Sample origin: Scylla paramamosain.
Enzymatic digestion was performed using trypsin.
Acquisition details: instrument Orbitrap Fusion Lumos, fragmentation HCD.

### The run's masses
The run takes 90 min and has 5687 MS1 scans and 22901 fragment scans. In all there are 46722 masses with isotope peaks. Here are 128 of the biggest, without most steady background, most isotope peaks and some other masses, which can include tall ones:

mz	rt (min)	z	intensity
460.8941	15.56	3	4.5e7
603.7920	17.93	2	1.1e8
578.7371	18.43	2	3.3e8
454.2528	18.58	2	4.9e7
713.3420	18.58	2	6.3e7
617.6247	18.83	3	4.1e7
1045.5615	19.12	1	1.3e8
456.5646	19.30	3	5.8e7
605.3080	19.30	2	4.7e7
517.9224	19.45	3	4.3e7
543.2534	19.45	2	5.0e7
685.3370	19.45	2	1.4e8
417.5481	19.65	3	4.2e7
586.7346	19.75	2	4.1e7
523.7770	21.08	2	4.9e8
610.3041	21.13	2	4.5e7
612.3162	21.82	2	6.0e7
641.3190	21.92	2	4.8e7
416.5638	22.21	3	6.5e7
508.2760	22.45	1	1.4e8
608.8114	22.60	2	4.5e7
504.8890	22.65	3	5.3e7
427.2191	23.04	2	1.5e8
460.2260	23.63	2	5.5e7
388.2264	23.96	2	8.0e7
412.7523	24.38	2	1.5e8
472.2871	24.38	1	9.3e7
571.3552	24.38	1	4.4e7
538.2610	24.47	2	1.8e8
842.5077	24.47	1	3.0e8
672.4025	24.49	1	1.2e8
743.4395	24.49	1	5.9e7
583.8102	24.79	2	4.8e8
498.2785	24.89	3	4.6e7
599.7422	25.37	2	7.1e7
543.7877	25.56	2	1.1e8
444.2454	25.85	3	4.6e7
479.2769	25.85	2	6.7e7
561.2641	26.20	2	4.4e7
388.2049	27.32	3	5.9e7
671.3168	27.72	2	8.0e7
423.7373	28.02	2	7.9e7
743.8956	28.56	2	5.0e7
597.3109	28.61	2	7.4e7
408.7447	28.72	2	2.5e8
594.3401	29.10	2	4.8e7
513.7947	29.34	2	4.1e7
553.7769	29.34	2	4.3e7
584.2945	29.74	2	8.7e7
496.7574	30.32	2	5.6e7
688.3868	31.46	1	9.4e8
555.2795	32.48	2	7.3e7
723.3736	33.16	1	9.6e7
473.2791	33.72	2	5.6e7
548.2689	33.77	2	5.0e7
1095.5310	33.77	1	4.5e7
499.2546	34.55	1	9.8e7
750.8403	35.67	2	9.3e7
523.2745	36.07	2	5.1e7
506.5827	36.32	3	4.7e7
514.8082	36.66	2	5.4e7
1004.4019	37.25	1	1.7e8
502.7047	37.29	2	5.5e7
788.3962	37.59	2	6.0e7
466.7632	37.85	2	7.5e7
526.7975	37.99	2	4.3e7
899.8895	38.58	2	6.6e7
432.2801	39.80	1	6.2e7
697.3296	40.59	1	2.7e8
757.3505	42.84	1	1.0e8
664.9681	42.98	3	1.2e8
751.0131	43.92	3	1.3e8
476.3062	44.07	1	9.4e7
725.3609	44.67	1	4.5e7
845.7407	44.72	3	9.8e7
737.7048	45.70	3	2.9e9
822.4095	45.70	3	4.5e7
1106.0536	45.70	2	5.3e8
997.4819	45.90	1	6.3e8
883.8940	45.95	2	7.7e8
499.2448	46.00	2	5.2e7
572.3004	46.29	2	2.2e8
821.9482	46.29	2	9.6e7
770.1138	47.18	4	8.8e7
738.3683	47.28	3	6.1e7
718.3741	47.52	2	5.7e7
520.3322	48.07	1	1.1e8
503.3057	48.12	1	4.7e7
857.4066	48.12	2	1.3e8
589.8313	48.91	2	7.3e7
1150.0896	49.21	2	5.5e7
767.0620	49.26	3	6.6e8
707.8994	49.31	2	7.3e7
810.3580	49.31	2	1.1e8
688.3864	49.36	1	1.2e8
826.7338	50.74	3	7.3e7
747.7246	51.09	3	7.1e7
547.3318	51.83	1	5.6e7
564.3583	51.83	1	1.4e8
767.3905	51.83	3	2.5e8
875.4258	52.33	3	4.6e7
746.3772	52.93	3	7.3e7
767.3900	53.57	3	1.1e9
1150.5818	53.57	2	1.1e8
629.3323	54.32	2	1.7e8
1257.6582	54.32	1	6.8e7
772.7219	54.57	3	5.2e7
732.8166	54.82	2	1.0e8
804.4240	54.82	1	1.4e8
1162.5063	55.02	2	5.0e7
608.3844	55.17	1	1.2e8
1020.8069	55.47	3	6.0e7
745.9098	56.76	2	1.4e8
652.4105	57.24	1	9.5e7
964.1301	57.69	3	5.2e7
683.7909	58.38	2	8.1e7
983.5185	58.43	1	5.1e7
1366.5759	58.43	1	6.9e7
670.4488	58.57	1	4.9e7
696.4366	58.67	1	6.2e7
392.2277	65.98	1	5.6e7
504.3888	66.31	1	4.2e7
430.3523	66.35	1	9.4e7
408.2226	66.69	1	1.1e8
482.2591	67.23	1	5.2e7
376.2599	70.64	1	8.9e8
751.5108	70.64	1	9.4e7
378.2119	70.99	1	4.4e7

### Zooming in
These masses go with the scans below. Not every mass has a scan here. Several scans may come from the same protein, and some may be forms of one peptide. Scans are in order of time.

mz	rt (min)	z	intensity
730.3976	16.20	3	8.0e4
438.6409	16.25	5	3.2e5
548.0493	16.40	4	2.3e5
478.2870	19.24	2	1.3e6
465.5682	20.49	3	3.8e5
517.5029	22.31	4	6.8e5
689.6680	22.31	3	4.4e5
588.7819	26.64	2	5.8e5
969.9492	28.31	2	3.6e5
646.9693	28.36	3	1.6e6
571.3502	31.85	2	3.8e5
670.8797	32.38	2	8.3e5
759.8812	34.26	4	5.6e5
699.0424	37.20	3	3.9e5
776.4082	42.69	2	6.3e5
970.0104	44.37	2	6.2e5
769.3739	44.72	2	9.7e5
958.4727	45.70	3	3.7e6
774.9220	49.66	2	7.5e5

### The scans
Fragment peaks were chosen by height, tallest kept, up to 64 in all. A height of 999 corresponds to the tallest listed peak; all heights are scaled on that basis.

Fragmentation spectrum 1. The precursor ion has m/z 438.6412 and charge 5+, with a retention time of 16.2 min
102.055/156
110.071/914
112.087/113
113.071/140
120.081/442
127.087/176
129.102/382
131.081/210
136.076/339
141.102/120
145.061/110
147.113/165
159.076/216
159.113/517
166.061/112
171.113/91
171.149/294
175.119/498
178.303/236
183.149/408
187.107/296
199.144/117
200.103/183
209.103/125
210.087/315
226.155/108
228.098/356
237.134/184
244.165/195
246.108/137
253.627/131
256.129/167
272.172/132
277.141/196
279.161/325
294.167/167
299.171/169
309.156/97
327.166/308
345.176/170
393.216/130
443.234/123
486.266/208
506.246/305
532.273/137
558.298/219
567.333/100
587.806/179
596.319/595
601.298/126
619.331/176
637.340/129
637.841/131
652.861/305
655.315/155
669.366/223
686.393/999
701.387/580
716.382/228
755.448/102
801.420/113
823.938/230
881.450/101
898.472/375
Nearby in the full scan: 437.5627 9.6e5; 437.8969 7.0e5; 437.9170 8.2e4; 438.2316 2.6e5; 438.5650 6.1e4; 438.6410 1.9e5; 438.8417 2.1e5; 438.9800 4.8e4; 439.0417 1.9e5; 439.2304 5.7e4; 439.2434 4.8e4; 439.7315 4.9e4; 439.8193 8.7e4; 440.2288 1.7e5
Peak annotations:
147.113 → y1
244.165 → y2
686.393 → y6
801.420 → y7
898.472 → y8
596.319 → y10++
652.861 → y11++
701.387 → y12++
823.938 → y15++
159.076 → b2
246.108 → b3
345.176 → b4
129.102 → y1-H2O
226.155 → y2-H2O
881.450 → y8-NH3
587.806 → y10-NH3++
228.098 → b3-H2O
327.166 → b4-H2O
637.841 → b13-NH3++
131.081 → a2
145.061 → int SG
159.113 → int SV-CO
171.149 → int VV-CO
187.107 → int SV
199.144 → int VV
256.129 → int GTP
294.167 → int HR
443.234 → int GQTR
506.246 → int HRPN[Deamidated]
655.315 → int PN[Deamidated]GQTR
716.382 → int PIHRPN[Deamidated]
110.071 → imm(H)
112.087 → imm(R-NH3)
Assignment: ASSVVVSGTPIHRPN[Deamidated]GQTRPK 98%

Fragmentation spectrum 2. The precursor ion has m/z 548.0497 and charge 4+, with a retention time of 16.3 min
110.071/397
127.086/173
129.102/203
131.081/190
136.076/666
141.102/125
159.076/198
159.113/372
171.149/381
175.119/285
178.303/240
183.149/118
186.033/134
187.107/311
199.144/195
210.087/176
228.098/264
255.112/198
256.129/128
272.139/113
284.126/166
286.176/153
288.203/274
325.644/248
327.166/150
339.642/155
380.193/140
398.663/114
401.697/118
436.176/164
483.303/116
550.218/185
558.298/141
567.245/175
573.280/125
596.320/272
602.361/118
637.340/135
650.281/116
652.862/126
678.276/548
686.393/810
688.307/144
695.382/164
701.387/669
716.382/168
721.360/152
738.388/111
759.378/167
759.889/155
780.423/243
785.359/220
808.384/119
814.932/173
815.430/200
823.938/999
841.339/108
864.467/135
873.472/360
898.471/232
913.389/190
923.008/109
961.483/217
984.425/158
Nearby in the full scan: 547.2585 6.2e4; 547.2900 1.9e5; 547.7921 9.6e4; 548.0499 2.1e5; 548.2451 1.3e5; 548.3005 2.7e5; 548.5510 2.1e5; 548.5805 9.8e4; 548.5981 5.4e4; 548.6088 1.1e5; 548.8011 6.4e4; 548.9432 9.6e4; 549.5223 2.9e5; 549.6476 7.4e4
The same neutral mass as scan 1, in a different charge state and at about the same time. Recurring here: that scan's b2, y6, y8, y10++, y11++, y12++ and y15++.
Peak annotations:
686.393 → y6
898.471 → y8
596.320 → y10++
652.862 → y11++
701.387 → y12++
780.423 → y14++
823.938 → y15++
873.472 → y16++
923.008 → y17++
159.076 → b2
129.102 → y1-H2O
483.303 → y4-H2O
814.932 → y15-H2O++
815.430 → y15-NH3++
864.467 → y16-H2O++
228.098 → b3-H2O
327.166 → b4-H2O
131.081 → a2
256.129 → int GTP
286.176 → int SVV
716.382 → int PIHRPN[Deamidated]
110.071 → imm(H)
Assignment: ASSVVVSGTPIHRPN[Deamidated]GQTRPK 99%

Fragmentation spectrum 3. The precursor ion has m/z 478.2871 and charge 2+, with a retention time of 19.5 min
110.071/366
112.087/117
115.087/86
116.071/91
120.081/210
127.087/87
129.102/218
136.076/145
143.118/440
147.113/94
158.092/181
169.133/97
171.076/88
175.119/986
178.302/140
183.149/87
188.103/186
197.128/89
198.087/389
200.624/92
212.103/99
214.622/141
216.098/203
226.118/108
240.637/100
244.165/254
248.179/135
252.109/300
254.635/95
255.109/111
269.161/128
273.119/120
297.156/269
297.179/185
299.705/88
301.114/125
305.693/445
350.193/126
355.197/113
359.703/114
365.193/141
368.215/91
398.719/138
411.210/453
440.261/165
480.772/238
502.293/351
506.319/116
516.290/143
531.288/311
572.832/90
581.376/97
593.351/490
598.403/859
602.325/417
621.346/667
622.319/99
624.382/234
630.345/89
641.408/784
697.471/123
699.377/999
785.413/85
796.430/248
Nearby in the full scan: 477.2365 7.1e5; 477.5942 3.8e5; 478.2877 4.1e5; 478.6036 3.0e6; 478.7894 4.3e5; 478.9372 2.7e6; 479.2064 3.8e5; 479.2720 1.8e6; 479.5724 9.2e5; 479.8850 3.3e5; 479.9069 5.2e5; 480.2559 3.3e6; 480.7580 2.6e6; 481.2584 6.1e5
Peak annotations:
175.119 → y1
641.408 → y5
216.098 → b2
158.092 → y1-NH3
624.382 → y5-NH3
198.087 → b2-H2O
297.156 → b3-H2O
188.103 → a2
112.087 → imm(R-NH3)
Assignment: NTVPVK[Carbamyl]VR 40%

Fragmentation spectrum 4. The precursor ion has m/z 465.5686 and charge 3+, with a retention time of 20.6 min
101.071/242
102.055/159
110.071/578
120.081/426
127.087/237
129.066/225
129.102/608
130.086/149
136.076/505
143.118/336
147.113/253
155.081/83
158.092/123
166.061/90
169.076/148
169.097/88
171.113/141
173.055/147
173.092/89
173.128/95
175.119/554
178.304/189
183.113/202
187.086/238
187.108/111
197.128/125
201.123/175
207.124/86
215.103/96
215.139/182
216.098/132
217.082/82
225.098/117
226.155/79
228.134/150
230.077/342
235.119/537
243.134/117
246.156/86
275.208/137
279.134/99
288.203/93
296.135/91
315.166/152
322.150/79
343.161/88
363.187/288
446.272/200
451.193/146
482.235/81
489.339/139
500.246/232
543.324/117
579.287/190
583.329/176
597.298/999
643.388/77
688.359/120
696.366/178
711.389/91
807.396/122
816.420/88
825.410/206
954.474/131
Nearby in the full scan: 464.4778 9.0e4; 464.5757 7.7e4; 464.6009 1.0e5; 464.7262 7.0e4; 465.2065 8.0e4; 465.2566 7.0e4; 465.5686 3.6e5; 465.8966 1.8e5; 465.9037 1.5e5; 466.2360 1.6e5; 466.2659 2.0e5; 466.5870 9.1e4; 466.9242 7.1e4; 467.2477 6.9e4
Peak annotations:
147.113 → y1
363.187 → y3
500.246 → y4
597.298 → y5
696.366 → y6
825.410 → y7
129.066 → b2
228.134 → b3
343.161 → b4
129.102 → y1-H2O
130.086 → y1-NH3
173.092 → y3-H2O++
482.235 → y4-H2O
579.287 → y5-H2O
807.396 → y7-H2O
101.071 → a2
315.166 → a4
230.077 → int DGG
322.150 → int PHS
451.193 → int PHSE
102.055 → imm(E)
110.071 → imm(H)
Assignment: GAVDGGIEVPHSEK 99%

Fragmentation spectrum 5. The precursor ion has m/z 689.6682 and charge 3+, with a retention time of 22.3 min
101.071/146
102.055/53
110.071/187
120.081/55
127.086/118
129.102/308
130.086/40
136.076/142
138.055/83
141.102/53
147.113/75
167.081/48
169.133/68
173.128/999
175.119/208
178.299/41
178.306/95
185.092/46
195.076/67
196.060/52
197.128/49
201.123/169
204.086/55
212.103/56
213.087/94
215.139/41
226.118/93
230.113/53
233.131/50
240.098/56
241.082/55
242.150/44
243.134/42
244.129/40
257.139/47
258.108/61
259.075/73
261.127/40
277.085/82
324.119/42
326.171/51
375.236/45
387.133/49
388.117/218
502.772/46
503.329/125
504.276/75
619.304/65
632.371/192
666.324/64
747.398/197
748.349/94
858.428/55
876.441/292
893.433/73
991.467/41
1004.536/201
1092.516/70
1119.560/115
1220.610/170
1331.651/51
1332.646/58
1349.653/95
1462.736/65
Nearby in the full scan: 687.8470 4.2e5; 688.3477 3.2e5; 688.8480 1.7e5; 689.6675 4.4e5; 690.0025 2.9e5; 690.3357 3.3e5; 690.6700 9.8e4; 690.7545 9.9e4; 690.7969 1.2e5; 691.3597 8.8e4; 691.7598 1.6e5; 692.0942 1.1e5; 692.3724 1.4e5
Peak annotations:
147.113 → y1
503.329 → y4
632.371 → y5
747.398 → y6
876.441 → y7
1004.536 → y8
502.772 → y8++
1119.560 → y9
1220.610 → y10
1349.653 → y11
1462.736 → y12
201.123 → b2
129.102 → y1-H2O
130.086 → y1-NH3
858.428 → y7-H2O
1331.651 → y11-H2O
666.324 → y11-H2O++
173.128 → a2
215.139 → int IE-CO
230.113 → int QE-CO
233.131 → int M[Oxidation]I-CO
240.098 → int QE-H2O
242.150 → int LQ
243.134 → int IE
244.129 → int DK
258.108 → int QE
259.075 → int EM[Oxidation]-H2O
261.127 → int M[Oxidation]I
277.085 → int EM[Oxidation]
101.071 → imm(Q)
102.055 → imm(E)
1332.646 → y11-H2O isotope
Assignment: SLQEM[Oxidation]IETDKEDESLRK 99%

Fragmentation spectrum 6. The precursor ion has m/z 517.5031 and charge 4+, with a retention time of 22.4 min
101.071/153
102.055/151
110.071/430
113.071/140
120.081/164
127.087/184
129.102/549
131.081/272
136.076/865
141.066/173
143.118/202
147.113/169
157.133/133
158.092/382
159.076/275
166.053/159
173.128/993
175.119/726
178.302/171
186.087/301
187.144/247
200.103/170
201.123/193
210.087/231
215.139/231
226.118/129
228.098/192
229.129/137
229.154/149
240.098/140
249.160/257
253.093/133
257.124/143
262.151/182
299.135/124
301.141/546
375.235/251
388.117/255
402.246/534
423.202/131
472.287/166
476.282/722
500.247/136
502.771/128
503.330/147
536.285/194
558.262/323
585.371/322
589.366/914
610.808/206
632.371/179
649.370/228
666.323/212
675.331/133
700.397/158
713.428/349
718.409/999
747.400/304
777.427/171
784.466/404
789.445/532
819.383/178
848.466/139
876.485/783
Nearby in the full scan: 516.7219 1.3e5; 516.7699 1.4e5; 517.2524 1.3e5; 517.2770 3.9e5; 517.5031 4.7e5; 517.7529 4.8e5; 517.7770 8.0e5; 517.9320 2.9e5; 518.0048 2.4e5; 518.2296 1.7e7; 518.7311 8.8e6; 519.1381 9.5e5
Same neutral mass as scan 5, at another charge and at about the same time. Recurring here: that scan's b2, y1, y4, y5, y6 and y8++.
Peak annotations:
147.113 → y1
503.330 → y4
632.371 → y5
747.400 → y6
502.771 → y8++
610.808 → y10++
675.331 → y11++
201.123 → b2
129.102 → y1-H2O
666.323 → y11-H2O++
173.128 → a2
101.071 → imm(Q)
102.055 → imm(E)
Assignment: SLQEM[Oxidation]IETDKEDESLRK 90%

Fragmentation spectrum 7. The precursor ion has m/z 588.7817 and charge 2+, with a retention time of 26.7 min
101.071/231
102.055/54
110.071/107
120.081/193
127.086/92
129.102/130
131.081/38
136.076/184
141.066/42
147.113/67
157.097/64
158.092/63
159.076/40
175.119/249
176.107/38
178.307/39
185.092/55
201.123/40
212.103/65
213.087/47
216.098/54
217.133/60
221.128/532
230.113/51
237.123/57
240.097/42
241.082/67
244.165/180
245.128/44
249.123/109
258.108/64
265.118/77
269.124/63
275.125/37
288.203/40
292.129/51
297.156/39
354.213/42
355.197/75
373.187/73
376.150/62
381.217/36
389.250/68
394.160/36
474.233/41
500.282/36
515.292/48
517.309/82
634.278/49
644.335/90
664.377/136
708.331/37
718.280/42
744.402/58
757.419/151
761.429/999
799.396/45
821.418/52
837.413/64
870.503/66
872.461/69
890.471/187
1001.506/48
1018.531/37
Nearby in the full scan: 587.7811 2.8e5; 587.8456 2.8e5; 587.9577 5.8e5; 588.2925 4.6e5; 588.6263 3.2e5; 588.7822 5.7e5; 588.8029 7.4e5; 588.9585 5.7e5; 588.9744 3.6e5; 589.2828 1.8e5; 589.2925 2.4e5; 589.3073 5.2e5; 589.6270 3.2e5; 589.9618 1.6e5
Peak annotations:
147.113 → y1
244.165 → y2
799.396 → y6
249.123 → b2
129.102 → y1-H2O
354.213 → y3-H2O
355.197 → y3-NH3
221.128 → a2
376.150 → int EYT-H2O
394.160 → int EYT
101.071 → imm(Q)
102.055 → imm(E)
120.081 → imm(F)
136.076 → imm(Y)
Assignment: TFEYTYQPK 65%

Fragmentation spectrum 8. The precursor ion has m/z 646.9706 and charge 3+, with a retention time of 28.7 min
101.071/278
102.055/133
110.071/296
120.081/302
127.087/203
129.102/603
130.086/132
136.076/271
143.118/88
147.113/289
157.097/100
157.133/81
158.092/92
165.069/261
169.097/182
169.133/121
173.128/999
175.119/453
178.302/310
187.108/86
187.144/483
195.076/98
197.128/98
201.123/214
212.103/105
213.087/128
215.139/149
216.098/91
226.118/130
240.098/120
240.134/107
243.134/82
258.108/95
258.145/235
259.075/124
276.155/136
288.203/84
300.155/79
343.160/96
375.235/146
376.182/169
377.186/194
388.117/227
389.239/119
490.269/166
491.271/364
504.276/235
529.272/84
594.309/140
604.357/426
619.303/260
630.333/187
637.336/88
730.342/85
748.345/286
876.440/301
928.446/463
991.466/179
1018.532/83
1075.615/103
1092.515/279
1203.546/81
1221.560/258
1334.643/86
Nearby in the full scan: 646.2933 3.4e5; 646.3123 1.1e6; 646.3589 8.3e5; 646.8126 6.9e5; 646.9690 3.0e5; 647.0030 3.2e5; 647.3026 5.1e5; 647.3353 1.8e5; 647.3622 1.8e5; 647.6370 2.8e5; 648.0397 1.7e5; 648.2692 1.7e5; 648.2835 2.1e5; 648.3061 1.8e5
Against scan 5, the neutral mass is about 128.09 Da lighter. Recurring here: that scan's b2. Moved by the same mass: that scan's y4 to 375.235 (y3 here), y5 to 504.276 (y4 here), y6 to 619.303 (y5 here), y7 to 748.345 (y6 here), y8 to 876.440 (y7 here).
Peak annotations:
175.119 → y1
288.203 → y2
375.235 → y3
504.276 → y4
619.303 → y5
748.345 → y6
876.440 → y7
991.466 → y8
1092.515 → y9
1221.560 → y10
1334.643 → y11
201.123 → b2
158.092 → y1-NH3
730.342 → y6-H2O
1203.546 → y10-H2O
173.128 → a2
101.071 → imm(Q)
102.055 → imm(E)
Assignment: SLQEM[Oxidation]IETDKEDESLR 99%

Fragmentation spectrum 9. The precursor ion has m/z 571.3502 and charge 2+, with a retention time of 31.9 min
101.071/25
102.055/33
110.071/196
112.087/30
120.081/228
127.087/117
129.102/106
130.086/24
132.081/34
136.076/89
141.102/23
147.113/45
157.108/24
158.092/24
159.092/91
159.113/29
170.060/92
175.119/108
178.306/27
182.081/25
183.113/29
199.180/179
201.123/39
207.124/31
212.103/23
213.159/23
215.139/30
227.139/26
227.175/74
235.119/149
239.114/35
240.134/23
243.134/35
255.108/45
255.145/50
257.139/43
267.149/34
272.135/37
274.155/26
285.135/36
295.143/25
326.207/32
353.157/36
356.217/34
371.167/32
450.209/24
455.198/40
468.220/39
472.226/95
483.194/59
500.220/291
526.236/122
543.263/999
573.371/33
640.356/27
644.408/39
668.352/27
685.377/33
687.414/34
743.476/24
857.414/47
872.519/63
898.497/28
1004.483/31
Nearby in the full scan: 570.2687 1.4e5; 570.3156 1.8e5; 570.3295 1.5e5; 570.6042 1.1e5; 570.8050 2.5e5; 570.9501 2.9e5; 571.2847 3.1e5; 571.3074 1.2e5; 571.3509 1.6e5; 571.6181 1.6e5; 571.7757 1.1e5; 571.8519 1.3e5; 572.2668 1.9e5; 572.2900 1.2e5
Peak annotations:
147.113 → y1
573.371 → y5
644.408 → y6
743.476 → y7
872.519 → y8
130.086 → y1-NH3
129.102 → a1
101.071 → imm(Q)
102.055 → imm(E)
Assignment: [Carbamyl]-IIEVAGQKIK 25% or IIEVAGQK[Carbamyl]IK 10%
The fragments leave the site open.

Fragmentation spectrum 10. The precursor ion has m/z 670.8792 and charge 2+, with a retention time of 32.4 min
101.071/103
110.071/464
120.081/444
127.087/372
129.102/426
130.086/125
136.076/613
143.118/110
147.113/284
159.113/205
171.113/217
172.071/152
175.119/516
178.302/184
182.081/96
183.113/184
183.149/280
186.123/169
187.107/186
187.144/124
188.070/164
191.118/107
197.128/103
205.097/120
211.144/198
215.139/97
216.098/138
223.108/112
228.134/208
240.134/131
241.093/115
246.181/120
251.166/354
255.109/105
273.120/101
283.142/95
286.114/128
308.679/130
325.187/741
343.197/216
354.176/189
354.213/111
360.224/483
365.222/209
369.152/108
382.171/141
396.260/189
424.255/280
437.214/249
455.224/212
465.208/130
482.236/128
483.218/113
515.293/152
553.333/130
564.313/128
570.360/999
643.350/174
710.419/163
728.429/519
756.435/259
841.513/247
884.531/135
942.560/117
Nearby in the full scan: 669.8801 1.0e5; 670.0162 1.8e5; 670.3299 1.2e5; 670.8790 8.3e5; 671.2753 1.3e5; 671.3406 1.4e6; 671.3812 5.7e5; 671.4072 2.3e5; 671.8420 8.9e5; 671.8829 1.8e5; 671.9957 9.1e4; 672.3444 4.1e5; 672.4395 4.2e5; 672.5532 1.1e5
Peak annotations:
147.113 → y1
246.181 → y2
360.224 → y3
570.360 → y5
728.429 → y7
841.513 → y8
942.560 → y9
171.113 → b2
228.134 → b3
129.102 → y1-H2O
130.086 → y1-NH3
343.197 → y3-NH3
553.333 → y5-NH3
710.419 → y7-H2O
382.171 → b5-NH3
482.236 → b6-H2O
483.218 → b6-NH3
143.118 → a2
172.071 → int GGG
255.109 → int GNT-H2O
273.120 → int GNT
286.114 → int GGGN
325.187 → int PIN
424.255 → int PINV
Assignment: IGGGNTLGTPINVK 99%

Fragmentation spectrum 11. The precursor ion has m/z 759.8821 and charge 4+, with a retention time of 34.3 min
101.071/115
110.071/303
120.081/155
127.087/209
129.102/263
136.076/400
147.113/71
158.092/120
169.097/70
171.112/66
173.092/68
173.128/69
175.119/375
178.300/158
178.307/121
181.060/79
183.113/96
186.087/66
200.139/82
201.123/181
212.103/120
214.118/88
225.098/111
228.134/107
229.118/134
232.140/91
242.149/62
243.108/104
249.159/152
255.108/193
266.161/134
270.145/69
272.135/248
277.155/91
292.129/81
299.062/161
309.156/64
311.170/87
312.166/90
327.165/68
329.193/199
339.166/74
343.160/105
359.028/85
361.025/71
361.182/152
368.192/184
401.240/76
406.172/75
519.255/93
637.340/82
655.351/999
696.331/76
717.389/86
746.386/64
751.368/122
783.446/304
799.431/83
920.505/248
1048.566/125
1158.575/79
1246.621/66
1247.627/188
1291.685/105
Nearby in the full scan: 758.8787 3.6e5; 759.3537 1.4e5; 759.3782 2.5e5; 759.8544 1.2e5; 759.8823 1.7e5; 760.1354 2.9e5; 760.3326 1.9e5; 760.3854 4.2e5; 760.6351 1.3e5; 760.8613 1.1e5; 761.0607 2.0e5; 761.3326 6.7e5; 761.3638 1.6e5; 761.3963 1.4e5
Peak annotations:
175.119 → y1
232.140 → y2
329.193 → y3
655.351 → y6
783.446 → y7
920.505 → y8
1048.566 → y9
1291.685 → y12
746.386 → y14++
277.155 → b2
519.255 → b4
158.092 → y1-NH3
312.166 → y3-NH3
637.340 → y6-H2O
249.159 → a2
173.128 → int SL-CO
183.113 → int SL-H2O
186.087 → int NA
200.139 → int NI-CO
201.123 → int SL
228.134 → int NI
229.118 → int LD
242.149 → int IQ
243.108 → int QN
266.161 → int HK
292.129 → int YQ
309.156 → int PTQ-H2O
327.165 → int PTQ
343.160 → int DLN
406.172 → int YQN
101.071 → imm(Q)
110.071 → imm(H)
136.076 → imm(Y)
Assignment: IYQNIQDGSLDLNAAESGVQHKPTQPGR 90%

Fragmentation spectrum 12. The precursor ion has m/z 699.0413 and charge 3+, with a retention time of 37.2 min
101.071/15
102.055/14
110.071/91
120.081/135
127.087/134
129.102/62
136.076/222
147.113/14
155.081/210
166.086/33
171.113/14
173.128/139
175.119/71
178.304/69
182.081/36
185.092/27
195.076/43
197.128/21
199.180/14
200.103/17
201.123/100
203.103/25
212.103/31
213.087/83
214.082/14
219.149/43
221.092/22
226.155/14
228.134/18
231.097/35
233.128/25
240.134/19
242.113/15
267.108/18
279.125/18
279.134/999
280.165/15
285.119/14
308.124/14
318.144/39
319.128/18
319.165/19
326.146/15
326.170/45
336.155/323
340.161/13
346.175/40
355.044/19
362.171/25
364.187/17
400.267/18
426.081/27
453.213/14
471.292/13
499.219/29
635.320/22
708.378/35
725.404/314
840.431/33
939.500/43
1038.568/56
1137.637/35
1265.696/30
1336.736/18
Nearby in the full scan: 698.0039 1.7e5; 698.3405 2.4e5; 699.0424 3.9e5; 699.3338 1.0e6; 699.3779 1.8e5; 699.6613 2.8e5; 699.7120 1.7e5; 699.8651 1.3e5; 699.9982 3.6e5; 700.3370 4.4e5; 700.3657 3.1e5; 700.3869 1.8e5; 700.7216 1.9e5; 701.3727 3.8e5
Peak annotations:
175.119 → y1
400.267 → y3
725.404 → y6
840.431 → y7
939.500 → y8
1038.568 → y9
1137.637 → y10
1265.696 → y12
1336.736 → y13
231.097 → b2
708.378 → y6-NH3
213.087 → b2-H2O
326.170 → b3-H2O
102.055 → a1
203.103 → a2
200.103 → int AAG
228.134 → int GAV
326.146 → int PNN
Assignment: ETLLGSSAAGAVVVDPNNPKR 99%

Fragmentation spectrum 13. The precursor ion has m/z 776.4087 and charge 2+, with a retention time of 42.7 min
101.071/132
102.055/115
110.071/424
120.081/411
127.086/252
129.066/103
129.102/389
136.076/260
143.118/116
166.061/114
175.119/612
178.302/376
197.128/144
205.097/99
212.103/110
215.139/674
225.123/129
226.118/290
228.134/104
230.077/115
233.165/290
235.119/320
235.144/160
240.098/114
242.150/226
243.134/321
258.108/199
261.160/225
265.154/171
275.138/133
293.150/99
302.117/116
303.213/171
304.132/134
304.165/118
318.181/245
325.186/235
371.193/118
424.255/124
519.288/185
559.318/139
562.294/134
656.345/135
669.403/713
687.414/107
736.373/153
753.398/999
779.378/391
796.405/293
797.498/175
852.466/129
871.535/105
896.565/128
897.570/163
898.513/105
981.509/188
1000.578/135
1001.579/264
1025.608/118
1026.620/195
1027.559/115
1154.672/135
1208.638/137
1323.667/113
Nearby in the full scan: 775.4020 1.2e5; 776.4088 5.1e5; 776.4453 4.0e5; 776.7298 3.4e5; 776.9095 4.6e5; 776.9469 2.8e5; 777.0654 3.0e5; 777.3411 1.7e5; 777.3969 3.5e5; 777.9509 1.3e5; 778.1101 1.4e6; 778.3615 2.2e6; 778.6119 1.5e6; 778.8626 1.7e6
Peak annotations:
175.119 → y1
303.213 → y2
519.288 → y4
656.345 → y5
753.398 → y6
852.466 → y7
981.509 → y8
1208.638 → y11
1323.667 → y12
129.066 → b2
228.134 → b3
736.373 → y6-NH3
101.071 → a2
230.077 → int DGG
102.055 → imm(E)
110.071 → imm(H)
Assignment: GAVDGGIEVPHSEKR with an M+1 precursor 90%

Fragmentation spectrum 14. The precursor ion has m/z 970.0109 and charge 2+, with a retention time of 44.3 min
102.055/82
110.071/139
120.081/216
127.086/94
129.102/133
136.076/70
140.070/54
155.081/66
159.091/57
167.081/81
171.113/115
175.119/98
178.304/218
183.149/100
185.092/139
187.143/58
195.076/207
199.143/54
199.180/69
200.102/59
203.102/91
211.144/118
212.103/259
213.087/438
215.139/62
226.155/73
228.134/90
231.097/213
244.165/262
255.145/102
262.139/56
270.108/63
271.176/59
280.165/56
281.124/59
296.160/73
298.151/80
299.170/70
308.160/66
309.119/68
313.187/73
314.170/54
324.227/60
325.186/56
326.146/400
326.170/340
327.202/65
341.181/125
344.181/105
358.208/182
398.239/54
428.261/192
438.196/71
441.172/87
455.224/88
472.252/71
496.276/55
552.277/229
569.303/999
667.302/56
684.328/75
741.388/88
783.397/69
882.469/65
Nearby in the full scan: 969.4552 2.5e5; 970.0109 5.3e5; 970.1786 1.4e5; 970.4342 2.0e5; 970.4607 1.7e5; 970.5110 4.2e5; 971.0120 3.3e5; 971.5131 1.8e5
Relative to scan 12, the neutral mass is about 156.09 Da lighter. Shared peaks include scan 12's b2. Moved by the same mass: scan 12's y3 to 244.165 (y2 here), y6 to 569.303 (y5 here), y7 to 684.328 (y6 here), y8 to 783.397 (y7 here), y9 to 882.469 (y8 here).
Peak annotations:
244.165 → y2
358.208 → y3
472.252 → y4
569.303 → y5
684.328 → y6
783.397 → y7
882.469 → y8
231.097 → b2
344.181 → b3
129.102 → y1-H2O
226.155 → y2-H2O
341.181 → y3-NH3
455.224 → y4-NH3
552.277 → y5-NH3
667.302 → y6-NH3
213.087 → b2-H2O
326.170 → b3-H2O
496.276 → b5-H2O
102.055 → a1
203.102 → a2
171.113 → int LG
187.143 → int TL-CO
199.143 → int VV
200.102 → int AAG
212.103 → int PN
215.139 → int TL
228.134 → int GAV
299.170 → int AGAV
314.170 → int VVD
326.146 → int PNN
327.202 → int GAVV
441.172 → int DPNN
Assignment: ETLLGSSAAGAVVVDPNNPK 90%

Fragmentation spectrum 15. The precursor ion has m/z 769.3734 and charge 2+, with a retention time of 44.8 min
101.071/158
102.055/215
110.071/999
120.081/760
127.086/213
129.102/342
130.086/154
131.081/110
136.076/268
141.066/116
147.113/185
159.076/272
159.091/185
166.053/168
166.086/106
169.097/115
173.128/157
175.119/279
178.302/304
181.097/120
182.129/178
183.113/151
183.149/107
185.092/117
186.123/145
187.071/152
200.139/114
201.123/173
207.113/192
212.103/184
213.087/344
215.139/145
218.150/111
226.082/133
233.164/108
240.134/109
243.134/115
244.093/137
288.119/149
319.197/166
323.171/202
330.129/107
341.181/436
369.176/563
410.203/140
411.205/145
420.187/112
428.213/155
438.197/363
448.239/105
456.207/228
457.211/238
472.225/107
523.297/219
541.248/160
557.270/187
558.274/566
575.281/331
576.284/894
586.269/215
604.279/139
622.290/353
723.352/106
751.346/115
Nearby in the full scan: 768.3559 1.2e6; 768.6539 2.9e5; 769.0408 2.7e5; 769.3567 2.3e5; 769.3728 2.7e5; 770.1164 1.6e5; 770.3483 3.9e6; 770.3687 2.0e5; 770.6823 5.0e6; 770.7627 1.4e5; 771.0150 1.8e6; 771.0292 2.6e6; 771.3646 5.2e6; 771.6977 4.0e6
Peak annotations:
147.113 → y1
218.150 → y2
319.197 → y3
448.239 → y4
159.076 → b2
288.119 → b3
129.102 → y1-H2O
130.086 → y1-NH3
200.139 → y2-H2O
201.123 → y2-NH3
141.066 → b2-H2O
131.081 → a2
102.055 → imm(E)
120.081 → imm(F)
Assignment: TGENVEEAFLETAK 90%

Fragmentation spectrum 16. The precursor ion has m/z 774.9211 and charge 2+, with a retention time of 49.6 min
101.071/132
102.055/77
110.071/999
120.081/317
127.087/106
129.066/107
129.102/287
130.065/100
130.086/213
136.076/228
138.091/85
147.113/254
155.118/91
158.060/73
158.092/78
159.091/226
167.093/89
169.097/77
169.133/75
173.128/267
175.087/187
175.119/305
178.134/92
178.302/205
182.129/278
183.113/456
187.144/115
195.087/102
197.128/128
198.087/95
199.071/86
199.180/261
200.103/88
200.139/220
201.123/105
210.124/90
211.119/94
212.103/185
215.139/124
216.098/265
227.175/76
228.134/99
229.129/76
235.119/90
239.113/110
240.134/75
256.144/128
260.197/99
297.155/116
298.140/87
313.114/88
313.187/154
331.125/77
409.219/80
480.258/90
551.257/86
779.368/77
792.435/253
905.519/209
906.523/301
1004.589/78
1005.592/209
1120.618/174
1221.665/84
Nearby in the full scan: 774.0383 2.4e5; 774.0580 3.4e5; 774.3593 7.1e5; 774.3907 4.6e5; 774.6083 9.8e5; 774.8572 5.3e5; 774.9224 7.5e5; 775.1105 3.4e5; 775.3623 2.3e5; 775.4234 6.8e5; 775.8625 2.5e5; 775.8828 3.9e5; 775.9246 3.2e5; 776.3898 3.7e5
Peak annotations:
175.119 → y1
409.219 → y3
480.258 → y4
792.435 → y7
905.519 → y8
1004.589 → y9
215.139 → b2
158.092 → y1-NH3
229.129 → y2-NH3
197.128 → b2-H2O
187.144 → a2
101.071 → imm(Q)
136.076 → imm(Y)
Assignment: LTNTDVIAQIAYAR 99%

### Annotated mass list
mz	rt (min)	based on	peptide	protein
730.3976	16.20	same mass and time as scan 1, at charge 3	ASSVVVSGTPIHRPN[Deamidated]GQTRPK	Fumarylacetoacetase (A0AAW0U9E2)
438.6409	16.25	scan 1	ASSVVVSGTPIHRPN[Deamidated]GQTRPK	Fumarylacetoacetase (A0AAW0U9E2)
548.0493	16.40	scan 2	ASSVVVSGTPIHRPN[Deamidated]GQTRPK	Fumarylacetoacetase (A0AAW0U9E2)
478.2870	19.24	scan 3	NTVPVK[Carbamyl]VR (only a guess)	Calponin-homology (CH) domain-containing protein (A0AAW0TUK1), if the peptide is right
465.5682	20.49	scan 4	GAVDGGIEVPHSEK	Large ribosomal subunit protein uL18 (A0AAW0UGN9)
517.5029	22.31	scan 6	SLQEM[Oxidation]IETDKEDESLRK	Rho GDP-dissociation inhibitor 3 (A0AAW0V6U8)
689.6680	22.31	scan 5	SLQEM[Oxidation]IETDKEDESLRK	Rho GDP-dissociation inhibitor 3 (A0AAW0V6U8)
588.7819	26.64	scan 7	TFEYTYQPK (uncertain)	Calponin-homology (CH) domain-containing protein (A0AAW0TUK1), if the peptide is right
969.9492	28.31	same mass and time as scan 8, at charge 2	SLQEM[Oxidation]IETDKEDESLR	Rho GDP-dissociation inhibitor 3 (A0AAW0V6U8)
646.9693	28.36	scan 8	SLQEM[Oxidation]IETDKEDESLR	Rho GDP-dissociation inhibitor 3 (A0AAW0V6U8)
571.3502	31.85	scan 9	[Carbamyl]-IIEVAGQKIK (only a guess)	Ras-related protein Rab-14 (A0AAW0T4R7), if the peptide is right
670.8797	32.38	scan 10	IGGGNTLGTPINVK	Fumarylacetoacetase (A0AAW0U9E2)
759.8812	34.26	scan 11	IYQNIQDGSLDLNAAESGVQHKPTQPGR	Ras-related protein Rab-14 (A0AAW0T4R7)
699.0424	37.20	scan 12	ETLLGSSAAGAVVVDPNNPKR	Rho GDP-dissociation inhibitor 3 (A0AAW0V6U8)
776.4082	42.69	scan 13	GAVDGGIEVPHSEKR with an M+1 precursor	Large ribosomal subunit protein uL18 (A0AAW0UGN9)
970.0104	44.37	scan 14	ETLLGSSAAGAVVVDPNNPK	Rho GDP-dissociation inhibitor 3 (A0AAW0V6U8)
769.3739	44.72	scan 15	TGENVEEAFLETAK	Ras-related protein Rab-14 (A0AAW0T4R7)
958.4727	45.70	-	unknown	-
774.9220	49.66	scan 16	LTNTDVIAQIAYAR	Large ribosomal subunit protein uL18 (A0AAW0UGN9)

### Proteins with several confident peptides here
- Scans 1, 2 and 10: 2 peptides of Fumarylacetoacetase (O3P69_006193, A0AAW0U9E2). These scans cover residues 164-184 and 207-220 of its 420 residues.
- Scans 4, 13 and 16: 3 peptides of Large ribosomal subunit protein uL18 (O3P69_003432, A0AAW0UGN9). These scans cover residues 55-68 and 165-179 of its 305 residues.
- Scans 5, 6, 8, 12 and 14: 4 peptides of Rho GDP-dissociation inhibitor 3 (O3P69_002348, A0AAW0V6U8). These scans cover residues 52-68 and 71-91 of its 224 residues.
- Scans 11 and 15: 2 peptides of Ras-related protein Rab-14 (O3P69_015372, A0AAW0T4R7). These scans cover residues 232-245 and 247-274 of its 290 residues. Scan 9 may belong here too.